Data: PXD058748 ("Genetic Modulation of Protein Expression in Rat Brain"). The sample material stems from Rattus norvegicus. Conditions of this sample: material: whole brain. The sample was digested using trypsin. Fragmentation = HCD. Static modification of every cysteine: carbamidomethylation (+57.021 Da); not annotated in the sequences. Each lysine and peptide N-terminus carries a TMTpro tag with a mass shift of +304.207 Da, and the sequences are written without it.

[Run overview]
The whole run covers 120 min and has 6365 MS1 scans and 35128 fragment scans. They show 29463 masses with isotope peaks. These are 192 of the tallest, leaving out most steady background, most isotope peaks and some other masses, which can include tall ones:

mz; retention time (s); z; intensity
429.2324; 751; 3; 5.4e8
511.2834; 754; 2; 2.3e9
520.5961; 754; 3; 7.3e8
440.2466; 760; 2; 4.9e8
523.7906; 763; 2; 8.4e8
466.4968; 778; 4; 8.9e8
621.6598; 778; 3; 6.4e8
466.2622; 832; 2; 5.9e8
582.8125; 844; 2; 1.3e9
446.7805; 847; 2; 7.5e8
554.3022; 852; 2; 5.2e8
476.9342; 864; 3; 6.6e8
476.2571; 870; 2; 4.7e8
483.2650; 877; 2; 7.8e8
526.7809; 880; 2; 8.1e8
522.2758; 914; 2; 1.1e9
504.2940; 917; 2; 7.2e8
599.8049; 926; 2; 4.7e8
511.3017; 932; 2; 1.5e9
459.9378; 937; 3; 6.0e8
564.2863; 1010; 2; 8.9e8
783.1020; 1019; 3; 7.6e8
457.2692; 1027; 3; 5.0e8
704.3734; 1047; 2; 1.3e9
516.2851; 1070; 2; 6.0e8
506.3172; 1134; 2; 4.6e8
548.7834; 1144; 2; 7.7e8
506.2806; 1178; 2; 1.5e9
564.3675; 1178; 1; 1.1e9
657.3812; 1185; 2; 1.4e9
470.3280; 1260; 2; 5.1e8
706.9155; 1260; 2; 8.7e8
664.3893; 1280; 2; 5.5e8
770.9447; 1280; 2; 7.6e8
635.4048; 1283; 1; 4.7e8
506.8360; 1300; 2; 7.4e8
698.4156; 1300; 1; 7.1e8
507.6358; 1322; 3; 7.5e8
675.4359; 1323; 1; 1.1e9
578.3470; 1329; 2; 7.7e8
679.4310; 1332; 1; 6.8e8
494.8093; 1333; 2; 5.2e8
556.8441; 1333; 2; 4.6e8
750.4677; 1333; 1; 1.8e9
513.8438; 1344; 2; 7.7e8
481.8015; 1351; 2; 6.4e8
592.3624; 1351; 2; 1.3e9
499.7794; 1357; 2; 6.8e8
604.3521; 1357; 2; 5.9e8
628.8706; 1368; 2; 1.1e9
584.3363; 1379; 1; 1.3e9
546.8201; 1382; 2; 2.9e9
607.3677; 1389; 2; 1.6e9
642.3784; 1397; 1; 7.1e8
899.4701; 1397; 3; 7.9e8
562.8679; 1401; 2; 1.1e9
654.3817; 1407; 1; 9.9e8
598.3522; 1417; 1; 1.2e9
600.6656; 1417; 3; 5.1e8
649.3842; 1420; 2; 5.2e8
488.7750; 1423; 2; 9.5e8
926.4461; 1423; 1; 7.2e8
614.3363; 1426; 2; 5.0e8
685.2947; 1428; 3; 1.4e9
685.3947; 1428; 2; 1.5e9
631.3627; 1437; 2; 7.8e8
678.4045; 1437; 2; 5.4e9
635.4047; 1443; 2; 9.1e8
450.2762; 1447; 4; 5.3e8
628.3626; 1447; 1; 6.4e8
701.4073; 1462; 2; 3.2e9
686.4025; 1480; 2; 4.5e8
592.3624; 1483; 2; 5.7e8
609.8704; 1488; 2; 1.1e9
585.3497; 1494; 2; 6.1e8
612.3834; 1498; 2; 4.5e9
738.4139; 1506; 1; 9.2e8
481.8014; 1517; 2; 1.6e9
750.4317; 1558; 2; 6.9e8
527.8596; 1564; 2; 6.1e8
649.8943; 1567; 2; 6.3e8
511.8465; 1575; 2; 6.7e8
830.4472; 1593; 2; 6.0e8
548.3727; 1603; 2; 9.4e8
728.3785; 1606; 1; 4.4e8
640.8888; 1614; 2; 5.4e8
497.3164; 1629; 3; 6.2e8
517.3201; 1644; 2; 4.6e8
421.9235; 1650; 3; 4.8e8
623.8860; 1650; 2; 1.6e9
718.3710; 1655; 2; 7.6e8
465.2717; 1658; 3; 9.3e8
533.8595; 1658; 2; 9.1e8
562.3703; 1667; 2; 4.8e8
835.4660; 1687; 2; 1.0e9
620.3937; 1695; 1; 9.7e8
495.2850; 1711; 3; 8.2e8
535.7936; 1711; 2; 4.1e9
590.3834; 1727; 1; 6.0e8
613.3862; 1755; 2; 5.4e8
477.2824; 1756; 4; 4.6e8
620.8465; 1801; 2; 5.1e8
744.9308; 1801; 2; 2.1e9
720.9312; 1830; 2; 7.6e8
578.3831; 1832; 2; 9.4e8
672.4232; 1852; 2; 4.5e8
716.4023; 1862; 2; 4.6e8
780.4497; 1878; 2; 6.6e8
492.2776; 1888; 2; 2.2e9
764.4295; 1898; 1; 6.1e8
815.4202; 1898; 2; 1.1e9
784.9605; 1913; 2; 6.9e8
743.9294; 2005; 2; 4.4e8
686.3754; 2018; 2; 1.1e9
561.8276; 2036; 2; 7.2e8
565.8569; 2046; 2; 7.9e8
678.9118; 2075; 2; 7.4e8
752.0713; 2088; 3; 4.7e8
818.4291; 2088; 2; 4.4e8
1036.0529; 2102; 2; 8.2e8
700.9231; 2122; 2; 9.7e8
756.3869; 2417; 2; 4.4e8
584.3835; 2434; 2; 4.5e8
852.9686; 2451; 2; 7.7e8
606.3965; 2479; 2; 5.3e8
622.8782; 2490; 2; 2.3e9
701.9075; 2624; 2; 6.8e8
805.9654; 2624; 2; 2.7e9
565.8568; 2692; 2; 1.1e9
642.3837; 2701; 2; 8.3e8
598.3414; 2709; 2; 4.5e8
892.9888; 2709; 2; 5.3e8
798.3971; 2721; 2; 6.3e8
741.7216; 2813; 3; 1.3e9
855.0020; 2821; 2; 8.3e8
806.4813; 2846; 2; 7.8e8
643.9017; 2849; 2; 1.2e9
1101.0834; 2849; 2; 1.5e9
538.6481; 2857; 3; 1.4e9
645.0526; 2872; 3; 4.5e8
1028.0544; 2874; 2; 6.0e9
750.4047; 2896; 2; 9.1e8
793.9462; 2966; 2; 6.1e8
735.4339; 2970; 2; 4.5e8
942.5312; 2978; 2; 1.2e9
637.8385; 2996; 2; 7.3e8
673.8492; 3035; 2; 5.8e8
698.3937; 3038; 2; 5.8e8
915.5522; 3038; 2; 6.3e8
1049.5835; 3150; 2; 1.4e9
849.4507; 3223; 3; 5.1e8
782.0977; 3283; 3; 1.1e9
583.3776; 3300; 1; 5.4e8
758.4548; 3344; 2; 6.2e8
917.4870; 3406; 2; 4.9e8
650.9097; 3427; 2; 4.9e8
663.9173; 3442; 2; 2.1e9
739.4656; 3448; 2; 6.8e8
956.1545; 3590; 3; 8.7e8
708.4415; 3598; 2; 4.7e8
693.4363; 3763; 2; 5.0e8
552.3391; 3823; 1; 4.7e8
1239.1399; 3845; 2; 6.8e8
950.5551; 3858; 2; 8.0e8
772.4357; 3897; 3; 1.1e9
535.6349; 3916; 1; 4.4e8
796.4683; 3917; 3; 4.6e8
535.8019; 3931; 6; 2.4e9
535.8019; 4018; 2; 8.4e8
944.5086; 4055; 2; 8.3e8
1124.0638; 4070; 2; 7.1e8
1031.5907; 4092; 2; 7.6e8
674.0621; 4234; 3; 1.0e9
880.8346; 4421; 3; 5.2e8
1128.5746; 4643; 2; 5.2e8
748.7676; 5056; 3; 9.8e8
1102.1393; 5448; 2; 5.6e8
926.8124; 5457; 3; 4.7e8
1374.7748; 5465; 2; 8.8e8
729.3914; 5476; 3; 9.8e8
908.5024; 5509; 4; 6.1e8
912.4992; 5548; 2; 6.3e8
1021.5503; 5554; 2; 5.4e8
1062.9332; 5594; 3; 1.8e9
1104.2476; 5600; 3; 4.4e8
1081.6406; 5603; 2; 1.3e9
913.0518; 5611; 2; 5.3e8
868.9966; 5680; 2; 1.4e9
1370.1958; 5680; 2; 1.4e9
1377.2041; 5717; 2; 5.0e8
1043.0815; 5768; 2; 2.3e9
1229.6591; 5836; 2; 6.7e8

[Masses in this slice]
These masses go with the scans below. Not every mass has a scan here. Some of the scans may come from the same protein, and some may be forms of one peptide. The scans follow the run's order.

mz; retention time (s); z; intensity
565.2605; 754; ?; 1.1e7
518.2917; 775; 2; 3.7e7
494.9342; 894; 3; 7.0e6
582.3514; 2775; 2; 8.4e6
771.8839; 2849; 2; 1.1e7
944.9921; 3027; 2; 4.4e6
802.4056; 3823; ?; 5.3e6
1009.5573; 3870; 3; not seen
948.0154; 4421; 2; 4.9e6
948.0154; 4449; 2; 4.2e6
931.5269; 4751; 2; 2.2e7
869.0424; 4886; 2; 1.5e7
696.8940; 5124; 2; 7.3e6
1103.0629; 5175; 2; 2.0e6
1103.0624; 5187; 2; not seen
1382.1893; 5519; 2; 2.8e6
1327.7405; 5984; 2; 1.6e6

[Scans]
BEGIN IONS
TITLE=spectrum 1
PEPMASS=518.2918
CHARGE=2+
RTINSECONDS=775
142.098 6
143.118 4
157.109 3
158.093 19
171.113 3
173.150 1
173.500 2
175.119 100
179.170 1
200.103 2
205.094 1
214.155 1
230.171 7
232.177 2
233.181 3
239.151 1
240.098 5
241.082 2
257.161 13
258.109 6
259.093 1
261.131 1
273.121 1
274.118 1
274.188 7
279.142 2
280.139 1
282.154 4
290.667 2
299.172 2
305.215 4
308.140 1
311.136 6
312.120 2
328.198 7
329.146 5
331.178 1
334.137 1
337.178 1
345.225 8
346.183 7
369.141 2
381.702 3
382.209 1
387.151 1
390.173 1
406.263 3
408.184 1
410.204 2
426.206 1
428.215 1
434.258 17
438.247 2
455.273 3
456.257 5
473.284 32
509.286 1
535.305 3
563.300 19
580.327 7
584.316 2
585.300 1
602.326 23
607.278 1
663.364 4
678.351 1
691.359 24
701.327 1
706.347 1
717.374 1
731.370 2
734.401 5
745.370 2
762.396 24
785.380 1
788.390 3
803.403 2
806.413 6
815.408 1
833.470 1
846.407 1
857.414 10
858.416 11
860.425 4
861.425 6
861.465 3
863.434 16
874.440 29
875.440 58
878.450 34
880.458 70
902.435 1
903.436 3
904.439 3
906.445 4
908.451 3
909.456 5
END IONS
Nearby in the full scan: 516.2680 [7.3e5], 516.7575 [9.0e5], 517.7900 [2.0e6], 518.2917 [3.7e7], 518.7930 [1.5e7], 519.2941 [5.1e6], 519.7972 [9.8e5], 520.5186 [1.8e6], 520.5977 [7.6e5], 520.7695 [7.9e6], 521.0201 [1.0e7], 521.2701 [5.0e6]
First choice: none found

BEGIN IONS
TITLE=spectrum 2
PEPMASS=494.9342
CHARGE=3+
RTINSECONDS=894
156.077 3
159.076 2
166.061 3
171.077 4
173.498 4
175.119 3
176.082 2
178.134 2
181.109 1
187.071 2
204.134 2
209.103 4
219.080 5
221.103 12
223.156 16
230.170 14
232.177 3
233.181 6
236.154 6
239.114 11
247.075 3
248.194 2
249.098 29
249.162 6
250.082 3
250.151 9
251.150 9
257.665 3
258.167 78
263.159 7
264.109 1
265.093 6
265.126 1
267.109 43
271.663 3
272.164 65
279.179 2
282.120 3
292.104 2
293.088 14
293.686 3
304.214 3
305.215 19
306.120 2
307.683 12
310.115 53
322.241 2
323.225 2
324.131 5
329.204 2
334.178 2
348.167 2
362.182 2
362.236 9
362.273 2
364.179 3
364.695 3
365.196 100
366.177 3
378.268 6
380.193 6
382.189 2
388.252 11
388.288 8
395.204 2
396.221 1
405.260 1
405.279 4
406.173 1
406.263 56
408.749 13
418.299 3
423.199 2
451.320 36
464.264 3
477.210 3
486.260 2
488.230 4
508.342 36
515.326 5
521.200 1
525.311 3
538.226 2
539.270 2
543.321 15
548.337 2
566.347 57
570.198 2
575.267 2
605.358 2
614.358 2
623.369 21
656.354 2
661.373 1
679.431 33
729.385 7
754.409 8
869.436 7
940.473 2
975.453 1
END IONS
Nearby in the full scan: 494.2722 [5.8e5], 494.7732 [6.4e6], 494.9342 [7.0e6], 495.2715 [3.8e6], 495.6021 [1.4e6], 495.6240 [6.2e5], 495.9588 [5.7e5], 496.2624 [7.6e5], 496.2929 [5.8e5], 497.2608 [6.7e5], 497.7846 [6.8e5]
First choice: THADMDGK (0.99)
Peak labels:
263.159	b2-H2O++
272.164	b2++
305.215	tag ion
307.683	b3++
324.131	int HAD
365.196	b4++
378.268	a1
406.263	b1
451.320	y1
488.230	b6++
508.342	y2
515.326	a2
525.311	b2-H2O
539.270	y7++
543.321	b2
605.358	y3-H2O
614.358	b3
623.369	y3
729.385	b4
754.409	y4
869.436	y5
940.473	y6
975.453	b6

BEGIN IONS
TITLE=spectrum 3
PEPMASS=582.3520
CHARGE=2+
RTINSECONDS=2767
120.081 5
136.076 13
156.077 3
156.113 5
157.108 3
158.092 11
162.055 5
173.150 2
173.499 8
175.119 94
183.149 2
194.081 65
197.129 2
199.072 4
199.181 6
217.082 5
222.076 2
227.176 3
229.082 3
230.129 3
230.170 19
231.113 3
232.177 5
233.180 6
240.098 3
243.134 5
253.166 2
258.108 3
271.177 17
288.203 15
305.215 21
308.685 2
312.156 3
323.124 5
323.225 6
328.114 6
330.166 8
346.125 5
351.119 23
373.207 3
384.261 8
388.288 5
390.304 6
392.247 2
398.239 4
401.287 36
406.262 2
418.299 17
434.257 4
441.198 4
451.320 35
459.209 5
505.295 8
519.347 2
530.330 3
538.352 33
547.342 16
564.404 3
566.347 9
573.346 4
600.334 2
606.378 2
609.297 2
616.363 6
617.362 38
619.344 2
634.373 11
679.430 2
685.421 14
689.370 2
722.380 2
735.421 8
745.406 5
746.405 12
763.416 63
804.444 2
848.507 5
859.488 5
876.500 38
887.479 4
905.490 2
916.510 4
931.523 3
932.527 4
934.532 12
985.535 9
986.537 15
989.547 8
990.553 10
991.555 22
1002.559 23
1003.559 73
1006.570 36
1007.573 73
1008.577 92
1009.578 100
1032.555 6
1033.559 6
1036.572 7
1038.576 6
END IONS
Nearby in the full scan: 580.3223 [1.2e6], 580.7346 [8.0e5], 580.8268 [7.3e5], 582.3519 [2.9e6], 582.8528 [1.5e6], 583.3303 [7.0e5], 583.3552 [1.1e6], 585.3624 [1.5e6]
First choice: LESELLR (0.75); LESELIR (0.20)
Peak labels under the best match:
157.108	y1-H2O
158.092	y1-NH3
175.119	y1
271.177	y2-NH3
288.203	y2
305.215	tag ion
312.156	int SEL-H2O
328.114	int ESE-H2O
330.166	int SEL
346.125	int ESE
384.261	y3-NH3
390.304	a1
401.287	y3
418.299	b1
459.209	int ESEL
519.347	a2
530.330	y4
547.342	b2
573.346	precursor-H2O++
600.334	y5-NH3
606.378	a3
616.363	b3-H2O
617.362	y5
634.373	b3
735.421	a4
745.406	b4-H2O
746.405	y6
763.416	b4
848.507	a5
876.500	b5

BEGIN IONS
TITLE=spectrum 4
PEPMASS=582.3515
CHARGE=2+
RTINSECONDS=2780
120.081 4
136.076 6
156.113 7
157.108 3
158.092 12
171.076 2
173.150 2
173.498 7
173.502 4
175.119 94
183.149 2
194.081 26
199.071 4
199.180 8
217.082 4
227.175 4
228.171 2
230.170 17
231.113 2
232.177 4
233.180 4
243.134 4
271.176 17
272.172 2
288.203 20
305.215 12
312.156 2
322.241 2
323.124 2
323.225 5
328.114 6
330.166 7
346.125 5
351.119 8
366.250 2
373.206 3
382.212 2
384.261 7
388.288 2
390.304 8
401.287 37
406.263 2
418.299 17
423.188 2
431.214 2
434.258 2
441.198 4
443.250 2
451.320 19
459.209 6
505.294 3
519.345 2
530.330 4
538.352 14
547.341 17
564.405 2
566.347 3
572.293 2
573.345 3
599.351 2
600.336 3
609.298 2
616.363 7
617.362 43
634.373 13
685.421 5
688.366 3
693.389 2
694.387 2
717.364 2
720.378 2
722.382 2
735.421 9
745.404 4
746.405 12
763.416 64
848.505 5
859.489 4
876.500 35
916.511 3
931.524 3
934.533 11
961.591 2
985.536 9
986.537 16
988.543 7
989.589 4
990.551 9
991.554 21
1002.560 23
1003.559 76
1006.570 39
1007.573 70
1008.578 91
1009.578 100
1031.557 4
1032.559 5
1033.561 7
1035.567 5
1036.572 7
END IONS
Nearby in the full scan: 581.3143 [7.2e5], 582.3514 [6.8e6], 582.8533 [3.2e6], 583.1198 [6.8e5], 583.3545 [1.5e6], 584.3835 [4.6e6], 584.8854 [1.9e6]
First choice: LESELLR (0.75); LESELIR (0.20)
Peak labels under the best match:
157.108	y1-H2O
158.092	y1-NH3
175.119	y1
271.176	y2-NH3
288.203	y2
305.215	tag ion
312.156	int SEL-H2O
328.114	int ESE-H2O
330.166	int SEL
346.125	int ESE
384.261	y3-NH3
390.304	a1
401.287	y3
418.299	b1
443.250	int SELL
459.209	int ESEL
519.345	a2
530.330	y4
547.341	b2
573.345	precursor-H2O++
599.351	y5-H2O
600.336	y5-NH3
616.363	b3-H2O
617.362	y5
634.373	b3
735.421	a4
745.404	b4-H2O
746.405	y6
763.416	b4
848.505	a5
876.500	b5
961.591	a6
989.589	b6

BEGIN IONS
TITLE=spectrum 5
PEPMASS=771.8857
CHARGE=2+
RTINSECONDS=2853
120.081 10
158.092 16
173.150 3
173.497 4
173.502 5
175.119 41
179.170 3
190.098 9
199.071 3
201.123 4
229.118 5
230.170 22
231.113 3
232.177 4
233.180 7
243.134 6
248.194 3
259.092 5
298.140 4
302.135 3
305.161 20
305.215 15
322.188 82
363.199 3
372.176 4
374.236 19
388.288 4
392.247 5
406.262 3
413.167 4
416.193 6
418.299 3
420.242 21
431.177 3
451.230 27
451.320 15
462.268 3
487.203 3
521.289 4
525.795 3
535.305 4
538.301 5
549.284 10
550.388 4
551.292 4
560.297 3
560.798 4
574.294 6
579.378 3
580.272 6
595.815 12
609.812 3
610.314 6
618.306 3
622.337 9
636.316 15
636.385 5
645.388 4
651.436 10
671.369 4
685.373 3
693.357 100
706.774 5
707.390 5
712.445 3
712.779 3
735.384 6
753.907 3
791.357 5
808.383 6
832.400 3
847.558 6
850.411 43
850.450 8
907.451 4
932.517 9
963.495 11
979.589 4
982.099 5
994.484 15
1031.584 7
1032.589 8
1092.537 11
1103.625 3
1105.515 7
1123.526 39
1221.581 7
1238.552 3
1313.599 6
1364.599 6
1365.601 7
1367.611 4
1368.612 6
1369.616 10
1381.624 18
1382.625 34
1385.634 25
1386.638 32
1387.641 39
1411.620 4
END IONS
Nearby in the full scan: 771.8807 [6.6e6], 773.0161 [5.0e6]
First choice: DESVDLEEFR (0.99)
Peak labels:
120.081	immonium F
158.092	y1-NH3
175.119	y1
201.123	int DL-CO
229.118	int DL
243.134	int LE
259.092	int EE
302.135	int SVD
305.161	y2-NH3
305.215	tag ion
322.188	y2
372.176	int LEE
392.247	a1
420.242	b1
431.177	int ESVD
451.230	y3
487.203	int DLEE
521.289	a2
549.284	b2
580.272	y4
618.306	b3-H2O
636.316	b3
693.357	y5
707.390	a4
735.384	b4
791.357	y6-NH3
808.383	y6
832.400	b5-H2O
850.411	b5
907.451	y7
963.495	b6
994.484	y8
1092.537	b7
1105.515	y9-H2O
1123.526	y9
1221.581	b8

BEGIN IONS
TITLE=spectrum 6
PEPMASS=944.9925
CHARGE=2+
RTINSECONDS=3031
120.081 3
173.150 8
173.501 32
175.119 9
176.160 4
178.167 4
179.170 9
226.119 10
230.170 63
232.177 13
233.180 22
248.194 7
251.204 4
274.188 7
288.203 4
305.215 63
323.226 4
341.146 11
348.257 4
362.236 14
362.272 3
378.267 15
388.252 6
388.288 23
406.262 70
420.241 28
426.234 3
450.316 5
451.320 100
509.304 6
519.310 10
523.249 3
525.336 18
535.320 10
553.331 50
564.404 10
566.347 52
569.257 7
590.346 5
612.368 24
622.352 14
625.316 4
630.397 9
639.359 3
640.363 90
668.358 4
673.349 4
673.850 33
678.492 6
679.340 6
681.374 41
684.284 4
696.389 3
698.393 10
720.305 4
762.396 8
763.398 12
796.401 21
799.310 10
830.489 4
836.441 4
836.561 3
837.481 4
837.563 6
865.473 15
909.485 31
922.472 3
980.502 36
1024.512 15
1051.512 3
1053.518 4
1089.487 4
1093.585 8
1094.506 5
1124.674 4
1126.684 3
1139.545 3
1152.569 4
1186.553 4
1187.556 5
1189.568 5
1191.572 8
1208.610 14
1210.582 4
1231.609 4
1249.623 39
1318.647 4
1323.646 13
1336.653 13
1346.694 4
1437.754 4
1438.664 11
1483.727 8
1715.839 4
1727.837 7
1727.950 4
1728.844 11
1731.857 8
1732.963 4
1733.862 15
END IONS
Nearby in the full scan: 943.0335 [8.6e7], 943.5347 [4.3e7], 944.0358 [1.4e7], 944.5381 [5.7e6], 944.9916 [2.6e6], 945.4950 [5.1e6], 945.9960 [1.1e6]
First choice: TFSPQDLDDDK (0.99)
Peak labels:
120.081	immonium F
226.119	int PQ
305.215	tag ion
341.146	int PQD
378.267	a1
406.262	b1
451.320	y1
525.336	a2
535.320	b2-H2O
553.331	b2
566.347	y2
569.257	int PQDLD
612.368	a3
622.352	b3-H2O
625.316	y8++
640.363	b3
681.374	y3
684.284	int PQDLDD
796.401	y4
837.481	a5
865.473	b5
909.485	y5
980.502	b6
1024.512	y6
1093.585	b7
1152.569	y7
1208.610	b8
1231.609	y8-H2O
1249.623	y8
1318.647	y9-H2O
1323.646	b9
1336.653	y9
1438.664	b10
1483.727	y10

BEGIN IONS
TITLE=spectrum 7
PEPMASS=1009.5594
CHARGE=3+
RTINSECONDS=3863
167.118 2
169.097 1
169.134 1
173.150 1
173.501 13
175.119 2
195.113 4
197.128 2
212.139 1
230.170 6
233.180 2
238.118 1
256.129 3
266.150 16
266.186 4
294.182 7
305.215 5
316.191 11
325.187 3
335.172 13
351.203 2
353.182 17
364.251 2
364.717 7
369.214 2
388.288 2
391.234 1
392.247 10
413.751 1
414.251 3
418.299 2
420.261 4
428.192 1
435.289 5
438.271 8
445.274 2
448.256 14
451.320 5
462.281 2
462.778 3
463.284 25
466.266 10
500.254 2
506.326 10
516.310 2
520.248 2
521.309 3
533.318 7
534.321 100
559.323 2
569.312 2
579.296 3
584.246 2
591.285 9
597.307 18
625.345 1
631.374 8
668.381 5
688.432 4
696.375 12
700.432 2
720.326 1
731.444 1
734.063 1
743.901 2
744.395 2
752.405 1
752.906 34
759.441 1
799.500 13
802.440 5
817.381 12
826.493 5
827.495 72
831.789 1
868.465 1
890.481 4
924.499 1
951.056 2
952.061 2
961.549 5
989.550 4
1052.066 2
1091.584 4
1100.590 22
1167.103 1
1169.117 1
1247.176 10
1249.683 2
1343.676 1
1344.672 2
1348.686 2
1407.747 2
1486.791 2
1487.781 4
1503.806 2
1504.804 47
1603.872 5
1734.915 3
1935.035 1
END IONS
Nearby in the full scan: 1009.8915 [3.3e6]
First choice: SAAPPVPPASLMVPGTKPEAGSNSR (0.99)
Peak labels:
167.118	int PP-CO
169.097	int AP
169.134	int PV-CO
175.119	y1
195.113	int PP
197.128	int PV
238.118	int PAS-H2O
256.129	int PAS
266.150	int APP
294.182	int PPV
305.215	tag ion
353.182	int PPAS
364.251	a1
369.214	int PASL
391.234	int PPVP
392.247	b1
435.289	a2
445.274	b2-H2O
463.284	b2
466.266	int PPASL
500.254	int PASLM
506.326	a3
516.310	b3-H2O
520.248	y5
534.321	b3
559.323	int PPVPPA
591.285	y6
597.307	int PPASLM
625.345	y9++
631.374	b4
688.432	int PGTK
720.326	y7
743.901	y12-H2O++
744.395	y12-NH3++
752.906	y12++
799.500	a6
802.440	y13++
817.381	y8
827.495	b6
831.789	y22+++
924.499	y15++
1052.066	y18++
1091.584	y19-H2O++
1100.590	y19++
1247.176	y22++
1249.683	y9
1407.747	y11
1486.791	y12-H2O
1487.781	y12-NH3
1504.804	y12
1603.872	y13
1734.915	y14
1935.035	y16

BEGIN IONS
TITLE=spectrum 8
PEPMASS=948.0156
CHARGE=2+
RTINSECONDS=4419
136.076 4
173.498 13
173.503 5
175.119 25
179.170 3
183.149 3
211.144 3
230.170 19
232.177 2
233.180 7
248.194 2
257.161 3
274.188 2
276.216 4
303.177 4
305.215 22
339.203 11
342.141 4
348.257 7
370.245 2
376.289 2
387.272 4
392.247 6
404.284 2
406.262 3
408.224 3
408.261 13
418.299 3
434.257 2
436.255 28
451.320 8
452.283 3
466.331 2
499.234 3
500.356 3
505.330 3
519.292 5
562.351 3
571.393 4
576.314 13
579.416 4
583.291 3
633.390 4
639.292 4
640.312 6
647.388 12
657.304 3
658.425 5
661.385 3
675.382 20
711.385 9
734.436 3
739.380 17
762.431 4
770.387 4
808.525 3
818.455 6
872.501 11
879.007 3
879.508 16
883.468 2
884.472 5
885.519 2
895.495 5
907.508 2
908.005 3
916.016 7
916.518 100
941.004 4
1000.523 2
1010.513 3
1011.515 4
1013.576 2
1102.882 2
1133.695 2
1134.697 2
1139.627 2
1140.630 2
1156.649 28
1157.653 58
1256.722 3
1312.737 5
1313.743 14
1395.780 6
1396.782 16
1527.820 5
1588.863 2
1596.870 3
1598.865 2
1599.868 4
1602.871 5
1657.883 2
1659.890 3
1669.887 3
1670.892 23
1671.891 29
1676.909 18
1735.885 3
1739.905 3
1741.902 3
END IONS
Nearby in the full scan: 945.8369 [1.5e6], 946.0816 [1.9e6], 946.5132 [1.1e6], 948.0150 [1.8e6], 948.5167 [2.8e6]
First choice: MM(ox)GVPLQCSALLVR (0.95)
Peak labels:
175.119	y1
257.161	y2-NH3
274.188	y2
305.215	tag ion
370.245	y3-NH3
387.272	y3
408.261	a1
436.255	b1
500.356	y4
519.292	b2-CH4SO
571.393	y5
576.314	b3-CH4SO
583.291	b2
640.312	b3
658.425	y6
675.382	b4-CH4SO
711.385	a4
739.380	b4
818.455	y7
885.519	b6-CH4SO
916.016	precursor-CH4SO++
1013.576	b7-CH4SO
1139.627	y10-NH3
1140.630	y10-NH3 13C
1156.649	y10
1312.737	y12
1395.780	y13-CH4SO

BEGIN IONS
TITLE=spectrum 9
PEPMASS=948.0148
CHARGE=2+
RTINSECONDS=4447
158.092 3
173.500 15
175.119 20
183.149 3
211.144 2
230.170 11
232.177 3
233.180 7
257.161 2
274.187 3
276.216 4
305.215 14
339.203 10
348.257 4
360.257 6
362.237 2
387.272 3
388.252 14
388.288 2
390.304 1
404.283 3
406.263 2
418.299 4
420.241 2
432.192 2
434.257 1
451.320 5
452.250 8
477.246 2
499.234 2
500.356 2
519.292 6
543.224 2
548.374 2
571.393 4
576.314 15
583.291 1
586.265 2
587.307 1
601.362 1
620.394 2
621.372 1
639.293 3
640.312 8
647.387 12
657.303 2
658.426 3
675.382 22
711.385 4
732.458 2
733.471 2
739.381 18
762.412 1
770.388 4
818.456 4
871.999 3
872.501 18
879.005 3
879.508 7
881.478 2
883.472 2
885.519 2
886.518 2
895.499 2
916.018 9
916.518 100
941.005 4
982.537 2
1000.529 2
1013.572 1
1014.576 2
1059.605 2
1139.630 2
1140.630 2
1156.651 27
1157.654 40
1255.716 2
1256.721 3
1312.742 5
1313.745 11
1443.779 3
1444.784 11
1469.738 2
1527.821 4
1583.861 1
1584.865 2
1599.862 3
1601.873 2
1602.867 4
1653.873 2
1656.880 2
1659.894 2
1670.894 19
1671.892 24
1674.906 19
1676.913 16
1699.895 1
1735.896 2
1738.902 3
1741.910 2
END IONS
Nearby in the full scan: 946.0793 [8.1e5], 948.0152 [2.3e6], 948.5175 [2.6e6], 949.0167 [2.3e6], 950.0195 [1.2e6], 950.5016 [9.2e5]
The same precursor as scan 8 and at about the same time. A modification may sit on another residue here, which would move the fragments between the two sites. Shared peaks include that scan's y2, y3, y4, y5, y6, y7, y10 and y12.
First choice: M(ox)MGVPLQCSALLVR (0.99)
Peak labels:
158.092	y1-NH3
175.119	y1
257.161	y2-NH3
274.187	y2
305.215	tag ion
387.272	y3
452.250	b1
500.356	y4
519.292	b2-CH4SO
571.393	y5
576.314	b3-CH4SO
583.291	b2
640.312	b3
658.426	y6
675.382	b4-CH4SO
711.385	a4
739.381	b4
818.456	y7
885.519	b6-CH4SO
886.518	b6-CH4SO 13C
916.018	precursor-CH4SO++
1013.572	b7-CH4SO
1014.576	b7-CH4SO 13C
1059.605	y9
1139.630	y10-NH3
1156.651	y10
1255.716	y11
1312.742	y12
1443.779	y13

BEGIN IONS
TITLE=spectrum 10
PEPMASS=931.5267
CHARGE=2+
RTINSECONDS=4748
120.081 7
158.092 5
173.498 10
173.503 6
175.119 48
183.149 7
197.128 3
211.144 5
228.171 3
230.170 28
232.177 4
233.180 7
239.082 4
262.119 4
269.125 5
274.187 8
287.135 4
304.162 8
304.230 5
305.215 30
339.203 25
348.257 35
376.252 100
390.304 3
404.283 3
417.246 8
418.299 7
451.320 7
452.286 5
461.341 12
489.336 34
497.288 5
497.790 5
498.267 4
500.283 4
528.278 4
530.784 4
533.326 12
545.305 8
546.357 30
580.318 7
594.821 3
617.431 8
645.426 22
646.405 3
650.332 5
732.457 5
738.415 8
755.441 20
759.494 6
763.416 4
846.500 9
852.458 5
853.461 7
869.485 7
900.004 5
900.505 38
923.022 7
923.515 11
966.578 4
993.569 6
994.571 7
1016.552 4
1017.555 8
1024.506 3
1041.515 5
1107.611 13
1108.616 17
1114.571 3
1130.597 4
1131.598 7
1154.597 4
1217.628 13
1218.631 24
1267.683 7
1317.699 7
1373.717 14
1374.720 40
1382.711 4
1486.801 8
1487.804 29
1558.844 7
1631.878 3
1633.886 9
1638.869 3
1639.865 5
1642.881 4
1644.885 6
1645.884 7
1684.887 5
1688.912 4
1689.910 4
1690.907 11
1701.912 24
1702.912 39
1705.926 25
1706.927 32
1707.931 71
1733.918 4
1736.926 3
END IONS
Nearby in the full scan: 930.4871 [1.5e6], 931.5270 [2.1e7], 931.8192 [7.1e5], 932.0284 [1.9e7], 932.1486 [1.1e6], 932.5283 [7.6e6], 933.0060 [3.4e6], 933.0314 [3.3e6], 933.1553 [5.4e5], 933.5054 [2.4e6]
First choice: AIGVSNFNPLQIER (0.99)
Peak labels:
120.081	immonium F
158.092	y1-NH3
175.119	y1
287.135	y2-NH3
304.162	y2
305.215	tag ion
339.203	int PLQ
348.257	a1
376.252	b1
417.246	y3
452.286	int PLQI
461.341	a2
489.336	b2
528.278	y4-NH3
545.305	y4
546.357	b3
617.431	a4
645.426	b4
650.332	y11-NH3++
732.457	b5
738.415	y6-NH3
755.441	y6
846.500	b6
852.458	y7-NH3
869.485	y7
993.569	b7
994.571	b7 13C
1016.552	y8
1107.611	b8
1108.616	b8 13C
1130.597	y9
1217.628	y10
1373.717	y12
1486.801	y13

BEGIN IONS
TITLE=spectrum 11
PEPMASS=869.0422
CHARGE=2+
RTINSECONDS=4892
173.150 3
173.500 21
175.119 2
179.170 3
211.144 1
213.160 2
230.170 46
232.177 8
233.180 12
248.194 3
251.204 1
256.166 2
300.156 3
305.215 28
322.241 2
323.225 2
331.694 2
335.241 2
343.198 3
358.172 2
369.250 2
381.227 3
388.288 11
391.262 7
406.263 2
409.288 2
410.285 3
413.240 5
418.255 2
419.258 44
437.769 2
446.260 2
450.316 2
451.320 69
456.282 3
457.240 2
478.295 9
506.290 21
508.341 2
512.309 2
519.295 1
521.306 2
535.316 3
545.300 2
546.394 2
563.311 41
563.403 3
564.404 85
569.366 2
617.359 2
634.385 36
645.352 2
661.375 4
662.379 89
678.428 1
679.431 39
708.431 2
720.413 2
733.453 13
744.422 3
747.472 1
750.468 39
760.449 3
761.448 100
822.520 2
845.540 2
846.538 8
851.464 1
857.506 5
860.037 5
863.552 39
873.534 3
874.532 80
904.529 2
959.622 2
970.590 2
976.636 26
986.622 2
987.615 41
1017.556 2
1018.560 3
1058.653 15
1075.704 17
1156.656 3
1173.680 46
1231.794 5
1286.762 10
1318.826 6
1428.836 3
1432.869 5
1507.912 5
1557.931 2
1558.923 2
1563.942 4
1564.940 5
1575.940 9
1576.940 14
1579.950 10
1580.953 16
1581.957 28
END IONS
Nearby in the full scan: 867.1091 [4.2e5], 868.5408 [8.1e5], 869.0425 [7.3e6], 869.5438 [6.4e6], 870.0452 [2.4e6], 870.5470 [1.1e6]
First choice: NSGVVILADLK (0.99)
Peak labels:
213.160	int VI
256.166	int GVV
300.156	int LAD
305.215	tag ion
343.198	int SGVV
369.250	int GVVI
391.262	a1
413.240	int ILAD
419.258	b1
451.320	y1
478.295	a2
506.290	b2
535.316	a3
545.300	b3-H2O
546.394	y2-H2O
563.311	b3
564.404	y2
634.385	a4
645.352	b4-NH3
662.379	b4
679.431	y3
733.453	a5
744.422	b5-NH3
750.468	y4
761.448	b5
845.540	y5-H2O
846.538	a6
857.506	b6-NH3
860.037	precursor-H2O++
863.552	y5
874.532	b6
959.622	a7
970.590	b7-NH3
976.636	y6
987.615	b7
1058.653	b8
1075.704	y7
1156.656	b9-NH3
1173.680	b9
1231.794	y9
1286.762	b10
1318.826	y10

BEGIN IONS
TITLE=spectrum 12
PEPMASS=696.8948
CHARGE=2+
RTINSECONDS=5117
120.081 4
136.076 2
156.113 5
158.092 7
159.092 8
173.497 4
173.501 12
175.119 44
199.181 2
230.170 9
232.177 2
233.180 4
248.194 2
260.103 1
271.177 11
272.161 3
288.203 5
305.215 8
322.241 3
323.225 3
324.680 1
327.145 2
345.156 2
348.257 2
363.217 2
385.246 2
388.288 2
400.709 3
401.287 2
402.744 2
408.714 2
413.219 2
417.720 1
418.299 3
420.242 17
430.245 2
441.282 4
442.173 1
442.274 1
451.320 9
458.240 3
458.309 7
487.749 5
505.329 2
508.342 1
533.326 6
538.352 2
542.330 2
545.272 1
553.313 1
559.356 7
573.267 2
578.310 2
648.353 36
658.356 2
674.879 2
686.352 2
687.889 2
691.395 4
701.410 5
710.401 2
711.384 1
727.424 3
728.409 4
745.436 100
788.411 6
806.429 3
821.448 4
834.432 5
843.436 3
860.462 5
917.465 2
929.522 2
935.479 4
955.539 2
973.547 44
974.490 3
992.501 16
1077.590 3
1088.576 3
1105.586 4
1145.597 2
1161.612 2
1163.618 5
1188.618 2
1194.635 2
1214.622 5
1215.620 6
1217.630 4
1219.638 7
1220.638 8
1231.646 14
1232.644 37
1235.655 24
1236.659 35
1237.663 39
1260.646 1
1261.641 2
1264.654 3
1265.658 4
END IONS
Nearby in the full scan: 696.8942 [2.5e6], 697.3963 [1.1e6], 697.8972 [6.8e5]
First choice: DLDWTGLLR (0.99)
Peak labels:
158.092	y1-NH3
159.092	immonium W
175.119	y1
271.177	y2-NH3
272.161	int TGL
288.203	y2
305.215	tag ion
327.145	int WTG-H2O
345.156	int WTG
385.246	int TGLL
401.287	y3
420.242	b1
441.282	y4-NH3
458.240	int WTGL
458.309	y4
505.329	a2
533.326	b2
542.330	y5-NH3
559.356	y5
648.353	b3
687.889	precursor-H2O++
727.424	y6-H2O
728.409	y6-NH3
745.436	y6
834.432	b4
843.436	y7-NH3
860.462	y7
917.465	b5-H2O
935.479	b5
955.539	y8-H2O
973.547	y8
974.490	b6-H2O
992.501	b6
1077.590	a7
1105.586	b7

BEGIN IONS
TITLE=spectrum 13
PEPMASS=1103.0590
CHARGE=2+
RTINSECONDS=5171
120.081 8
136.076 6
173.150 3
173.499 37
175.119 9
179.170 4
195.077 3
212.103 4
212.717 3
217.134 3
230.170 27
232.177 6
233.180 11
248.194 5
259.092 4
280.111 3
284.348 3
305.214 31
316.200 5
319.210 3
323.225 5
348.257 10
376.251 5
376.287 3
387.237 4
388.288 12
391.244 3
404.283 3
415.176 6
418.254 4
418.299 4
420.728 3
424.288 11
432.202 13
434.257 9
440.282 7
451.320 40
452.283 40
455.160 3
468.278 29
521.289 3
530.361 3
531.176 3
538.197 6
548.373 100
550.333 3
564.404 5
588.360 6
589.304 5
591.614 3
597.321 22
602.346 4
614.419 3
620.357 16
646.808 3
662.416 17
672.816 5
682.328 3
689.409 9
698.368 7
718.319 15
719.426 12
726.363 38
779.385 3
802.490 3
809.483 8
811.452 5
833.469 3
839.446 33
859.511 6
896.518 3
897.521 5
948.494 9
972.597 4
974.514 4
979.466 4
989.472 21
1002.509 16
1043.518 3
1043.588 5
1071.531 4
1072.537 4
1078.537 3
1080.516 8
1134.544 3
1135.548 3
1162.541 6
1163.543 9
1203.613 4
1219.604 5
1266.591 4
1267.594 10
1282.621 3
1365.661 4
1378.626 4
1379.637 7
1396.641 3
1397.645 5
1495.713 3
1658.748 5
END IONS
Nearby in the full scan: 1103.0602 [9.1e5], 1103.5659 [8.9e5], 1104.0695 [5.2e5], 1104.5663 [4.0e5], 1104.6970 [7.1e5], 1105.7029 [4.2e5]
First choice: YEELYCFSFNPK (0.99)
Peak labels:
120.081	immonium F
136.076	immonium Y
305.214	tag ion
440.282	a1
451.320	y1
468.278	b1
530.361	y2-H2O
548.373	y2
597.321	b2
662.416	y3
698.368	a3
726.363	b3
809.483	y4
811.452	a4
839.446	b4
896.518	y5
974.514	a5
1002.509	b5
1043.588	y6
1134.544	a6
1135.548	a6 13C
1162.541	b6
1203.613	y7
1378.626	b8-H2O
1396.641	b8
1397.645	b8 13C

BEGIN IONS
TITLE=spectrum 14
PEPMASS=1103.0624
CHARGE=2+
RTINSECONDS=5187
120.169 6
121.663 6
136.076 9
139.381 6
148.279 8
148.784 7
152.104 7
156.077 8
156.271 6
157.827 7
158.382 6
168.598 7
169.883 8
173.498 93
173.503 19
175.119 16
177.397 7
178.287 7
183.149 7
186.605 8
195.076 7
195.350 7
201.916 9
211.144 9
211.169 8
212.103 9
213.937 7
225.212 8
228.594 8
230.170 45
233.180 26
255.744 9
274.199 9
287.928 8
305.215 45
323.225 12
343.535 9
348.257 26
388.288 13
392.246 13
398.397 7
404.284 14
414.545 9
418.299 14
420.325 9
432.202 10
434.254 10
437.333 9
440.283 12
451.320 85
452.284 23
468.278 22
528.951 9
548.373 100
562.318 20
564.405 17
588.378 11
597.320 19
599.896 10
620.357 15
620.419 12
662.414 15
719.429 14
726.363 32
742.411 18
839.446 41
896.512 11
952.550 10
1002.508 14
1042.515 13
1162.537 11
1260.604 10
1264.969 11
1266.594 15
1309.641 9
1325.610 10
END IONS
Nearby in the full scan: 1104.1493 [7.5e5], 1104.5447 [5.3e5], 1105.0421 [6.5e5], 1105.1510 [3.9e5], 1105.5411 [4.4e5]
Same precursor as scan 13 and at about the same time. Recurring here: that scan's b3, b4, b5, b6, y1, y2, y3 and y5.
First choice: YEELYCFSFNPK (0.99)
Peak labels:
136.076	immonium Y
305.215	tag ion
440.283	a1
451.320	y1
468.278	b1
548.373	y2
597.320	b2
662.414	y3
726.363	b3
839.446	b4
896.512	y5
1002.508	b5
1162.537	b6

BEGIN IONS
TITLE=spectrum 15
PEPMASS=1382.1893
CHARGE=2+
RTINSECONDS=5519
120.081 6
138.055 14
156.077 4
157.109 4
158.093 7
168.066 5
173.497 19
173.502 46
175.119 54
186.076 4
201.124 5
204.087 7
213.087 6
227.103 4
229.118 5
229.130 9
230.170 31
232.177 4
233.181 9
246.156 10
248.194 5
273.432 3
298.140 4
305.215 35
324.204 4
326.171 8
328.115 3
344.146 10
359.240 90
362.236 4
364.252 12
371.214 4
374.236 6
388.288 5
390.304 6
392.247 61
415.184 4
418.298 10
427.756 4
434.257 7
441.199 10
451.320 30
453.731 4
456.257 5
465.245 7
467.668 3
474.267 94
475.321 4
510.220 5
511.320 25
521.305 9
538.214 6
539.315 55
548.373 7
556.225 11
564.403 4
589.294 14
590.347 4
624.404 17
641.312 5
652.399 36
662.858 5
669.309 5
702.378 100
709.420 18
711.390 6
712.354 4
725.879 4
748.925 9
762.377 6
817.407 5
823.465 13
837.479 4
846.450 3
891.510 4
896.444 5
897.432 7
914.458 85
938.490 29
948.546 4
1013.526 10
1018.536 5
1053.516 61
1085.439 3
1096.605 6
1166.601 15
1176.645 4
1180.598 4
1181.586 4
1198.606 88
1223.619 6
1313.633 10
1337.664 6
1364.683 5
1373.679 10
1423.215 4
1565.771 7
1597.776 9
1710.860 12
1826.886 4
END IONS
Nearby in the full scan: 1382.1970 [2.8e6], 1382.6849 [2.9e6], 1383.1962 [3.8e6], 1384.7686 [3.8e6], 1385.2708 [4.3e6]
First choice: SFLGNDDIGNLDGQVPDLDDLAR (0.99)
Peak labels:
120.081	immonium F
157.109	y1-H2O
158.093	y1-NH3
175.119	y1
201.124	int DI-CO
213.087	int PD
229.118	int DI
229.130	y2-NH3
246.156	y2
305.215	tag ion
326.171	int PDL
344.146	int DDI
359.240	y3
364.252	a1
392.247	b1
415.184	int DDLA
441.199	int PDLD
456.257	y4-H2O
474.267	y4
511.320	a2
521.305	b2-H2O
539.315	b2
556.225	int PDLDD
589.294	y5
624.404	a3
652.399	b3
669.309	int PDLDDL
702.378	y6
709.420	b4
762.377	y14-NH3++
817.407	y7
823.465	b5
896.444	y8-H2O
897.432	y8-NH3
914.458	y8
938.490	b6
1013.526	y9
1053.516	b7
1166.601	b8
1180.598	y11-H2O
1181.586	y11-NH3
1198.606	y11
1223.619	b9
1313.633	y12
1337.664	b10
1373.679	precursor-NH3++
1565.771	b12
1597.776	y15
1710.860	y16

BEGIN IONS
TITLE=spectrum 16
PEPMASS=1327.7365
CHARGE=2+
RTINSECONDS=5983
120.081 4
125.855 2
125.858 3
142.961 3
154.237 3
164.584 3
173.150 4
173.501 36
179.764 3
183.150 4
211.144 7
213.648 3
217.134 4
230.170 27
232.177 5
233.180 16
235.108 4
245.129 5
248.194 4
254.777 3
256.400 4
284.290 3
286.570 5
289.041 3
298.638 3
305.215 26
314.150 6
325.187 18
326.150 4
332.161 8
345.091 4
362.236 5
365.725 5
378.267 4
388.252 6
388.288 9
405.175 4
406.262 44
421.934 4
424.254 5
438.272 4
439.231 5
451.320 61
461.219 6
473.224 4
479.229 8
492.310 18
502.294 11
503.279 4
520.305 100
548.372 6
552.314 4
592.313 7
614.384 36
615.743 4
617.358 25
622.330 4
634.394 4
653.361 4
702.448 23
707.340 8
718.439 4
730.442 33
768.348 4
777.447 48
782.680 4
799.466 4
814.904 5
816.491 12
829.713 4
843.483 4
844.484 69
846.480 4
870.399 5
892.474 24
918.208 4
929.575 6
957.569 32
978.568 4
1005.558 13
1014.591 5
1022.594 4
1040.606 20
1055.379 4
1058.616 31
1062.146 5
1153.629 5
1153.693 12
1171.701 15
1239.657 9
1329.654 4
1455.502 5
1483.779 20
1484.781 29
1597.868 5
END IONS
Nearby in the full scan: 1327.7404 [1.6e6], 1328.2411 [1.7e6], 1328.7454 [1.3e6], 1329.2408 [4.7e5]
First choice: TNPLNITLPFSFIDYYK (0.99)
Peak labels:
120.081	immonium F
183.150	int PL-CO
211.144	int PL
217.134	int PF-CO
235.108	int FS
245.129	int PF
305.215	tag ion
314.150	int PFS-H2O
325.187	int NPL
332.161	int PFS
378.267	a1
406.262	b1
438.272	int PLNI
439.231	int NPLN
451.320	y1
479.229	int PFSF
492.310	a2
502.294	b2-H2O
503.279	b2-NH3
520.305	b2
592.313	int PFSFI
614.384	y2
617.358	b3
702.448	a4
707.340	int PFSFID
730.442	b4
777.447	y3
816.491	a5
844.484	b5
892.474	y4
929.575	a6
957.569	b6
1005.558	y5
1040.606	b7-H2O
1058.616	b7
1153.693	b8-H2O
1171.701	b8
1239.657	y7
1483.779	y9
1484.781	y9 13C

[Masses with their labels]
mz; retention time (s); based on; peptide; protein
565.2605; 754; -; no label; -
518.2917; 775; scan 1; no label; -
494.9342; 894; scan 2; THADMDGK; Psd2
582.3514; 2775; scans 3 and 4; LESELLR (I or L uncertain); Psd2
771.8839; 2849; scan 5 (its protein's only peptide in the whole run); DESVDLEEFR; Dgcr8 (rests on one peptide)
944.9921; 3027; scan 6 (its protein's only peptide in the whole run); TFSPQDLDDDK; Ptcd3 (rests on one peptide)
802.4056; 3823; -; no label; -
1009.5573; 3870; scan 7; SAAPPVPPASLMVPGTKPEAGSNSR; Mast1
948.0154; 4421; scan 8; MM(ox)GVPLQCSALLVR; Gad2
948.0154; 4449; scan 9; M(ox)MGVPLQCSALLVR; Gad2
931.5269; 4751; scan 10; AIGVSNFNPLQIER; Akr1b1
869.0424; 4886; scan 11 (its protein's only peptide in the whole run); NSGVVILADLK; Cpne7 (rests on one peptide)
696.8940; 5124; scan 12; DLDWTGLLR; Mast1
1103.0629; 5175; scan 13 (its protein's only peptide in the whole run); YEELYCFSFNPK; Mtmr7 (rests on one peptide)
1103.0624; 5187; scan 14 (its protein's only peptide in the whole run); YEELYCFSFNPK; Mtmr7 (rests on one peptide)
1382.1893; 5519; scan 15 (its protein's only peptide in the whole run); SFLGNDDIGNLDGQVPDLDDLAR; Ranbp2 (rests on one peptide)
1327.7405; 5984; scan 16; TNPLNITLPFSFIDYYK; Hspa12a

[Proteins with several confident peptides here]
- Scans 2, 3 and 4: 2 peptides of Pleckstrin and Sec7 domain containing 2 (Psd2, A0ABK0L6K1). These scans cover residues 206-212 and 583-590 of its 833 residues.
- Scans 7 and 12: 2 peptides of Microtubule-associated serine/threonine-protein kinase 1 (Mast1, Q810W7). These scans cover residues 651-659 and 1522-1546 of its 1570 residues.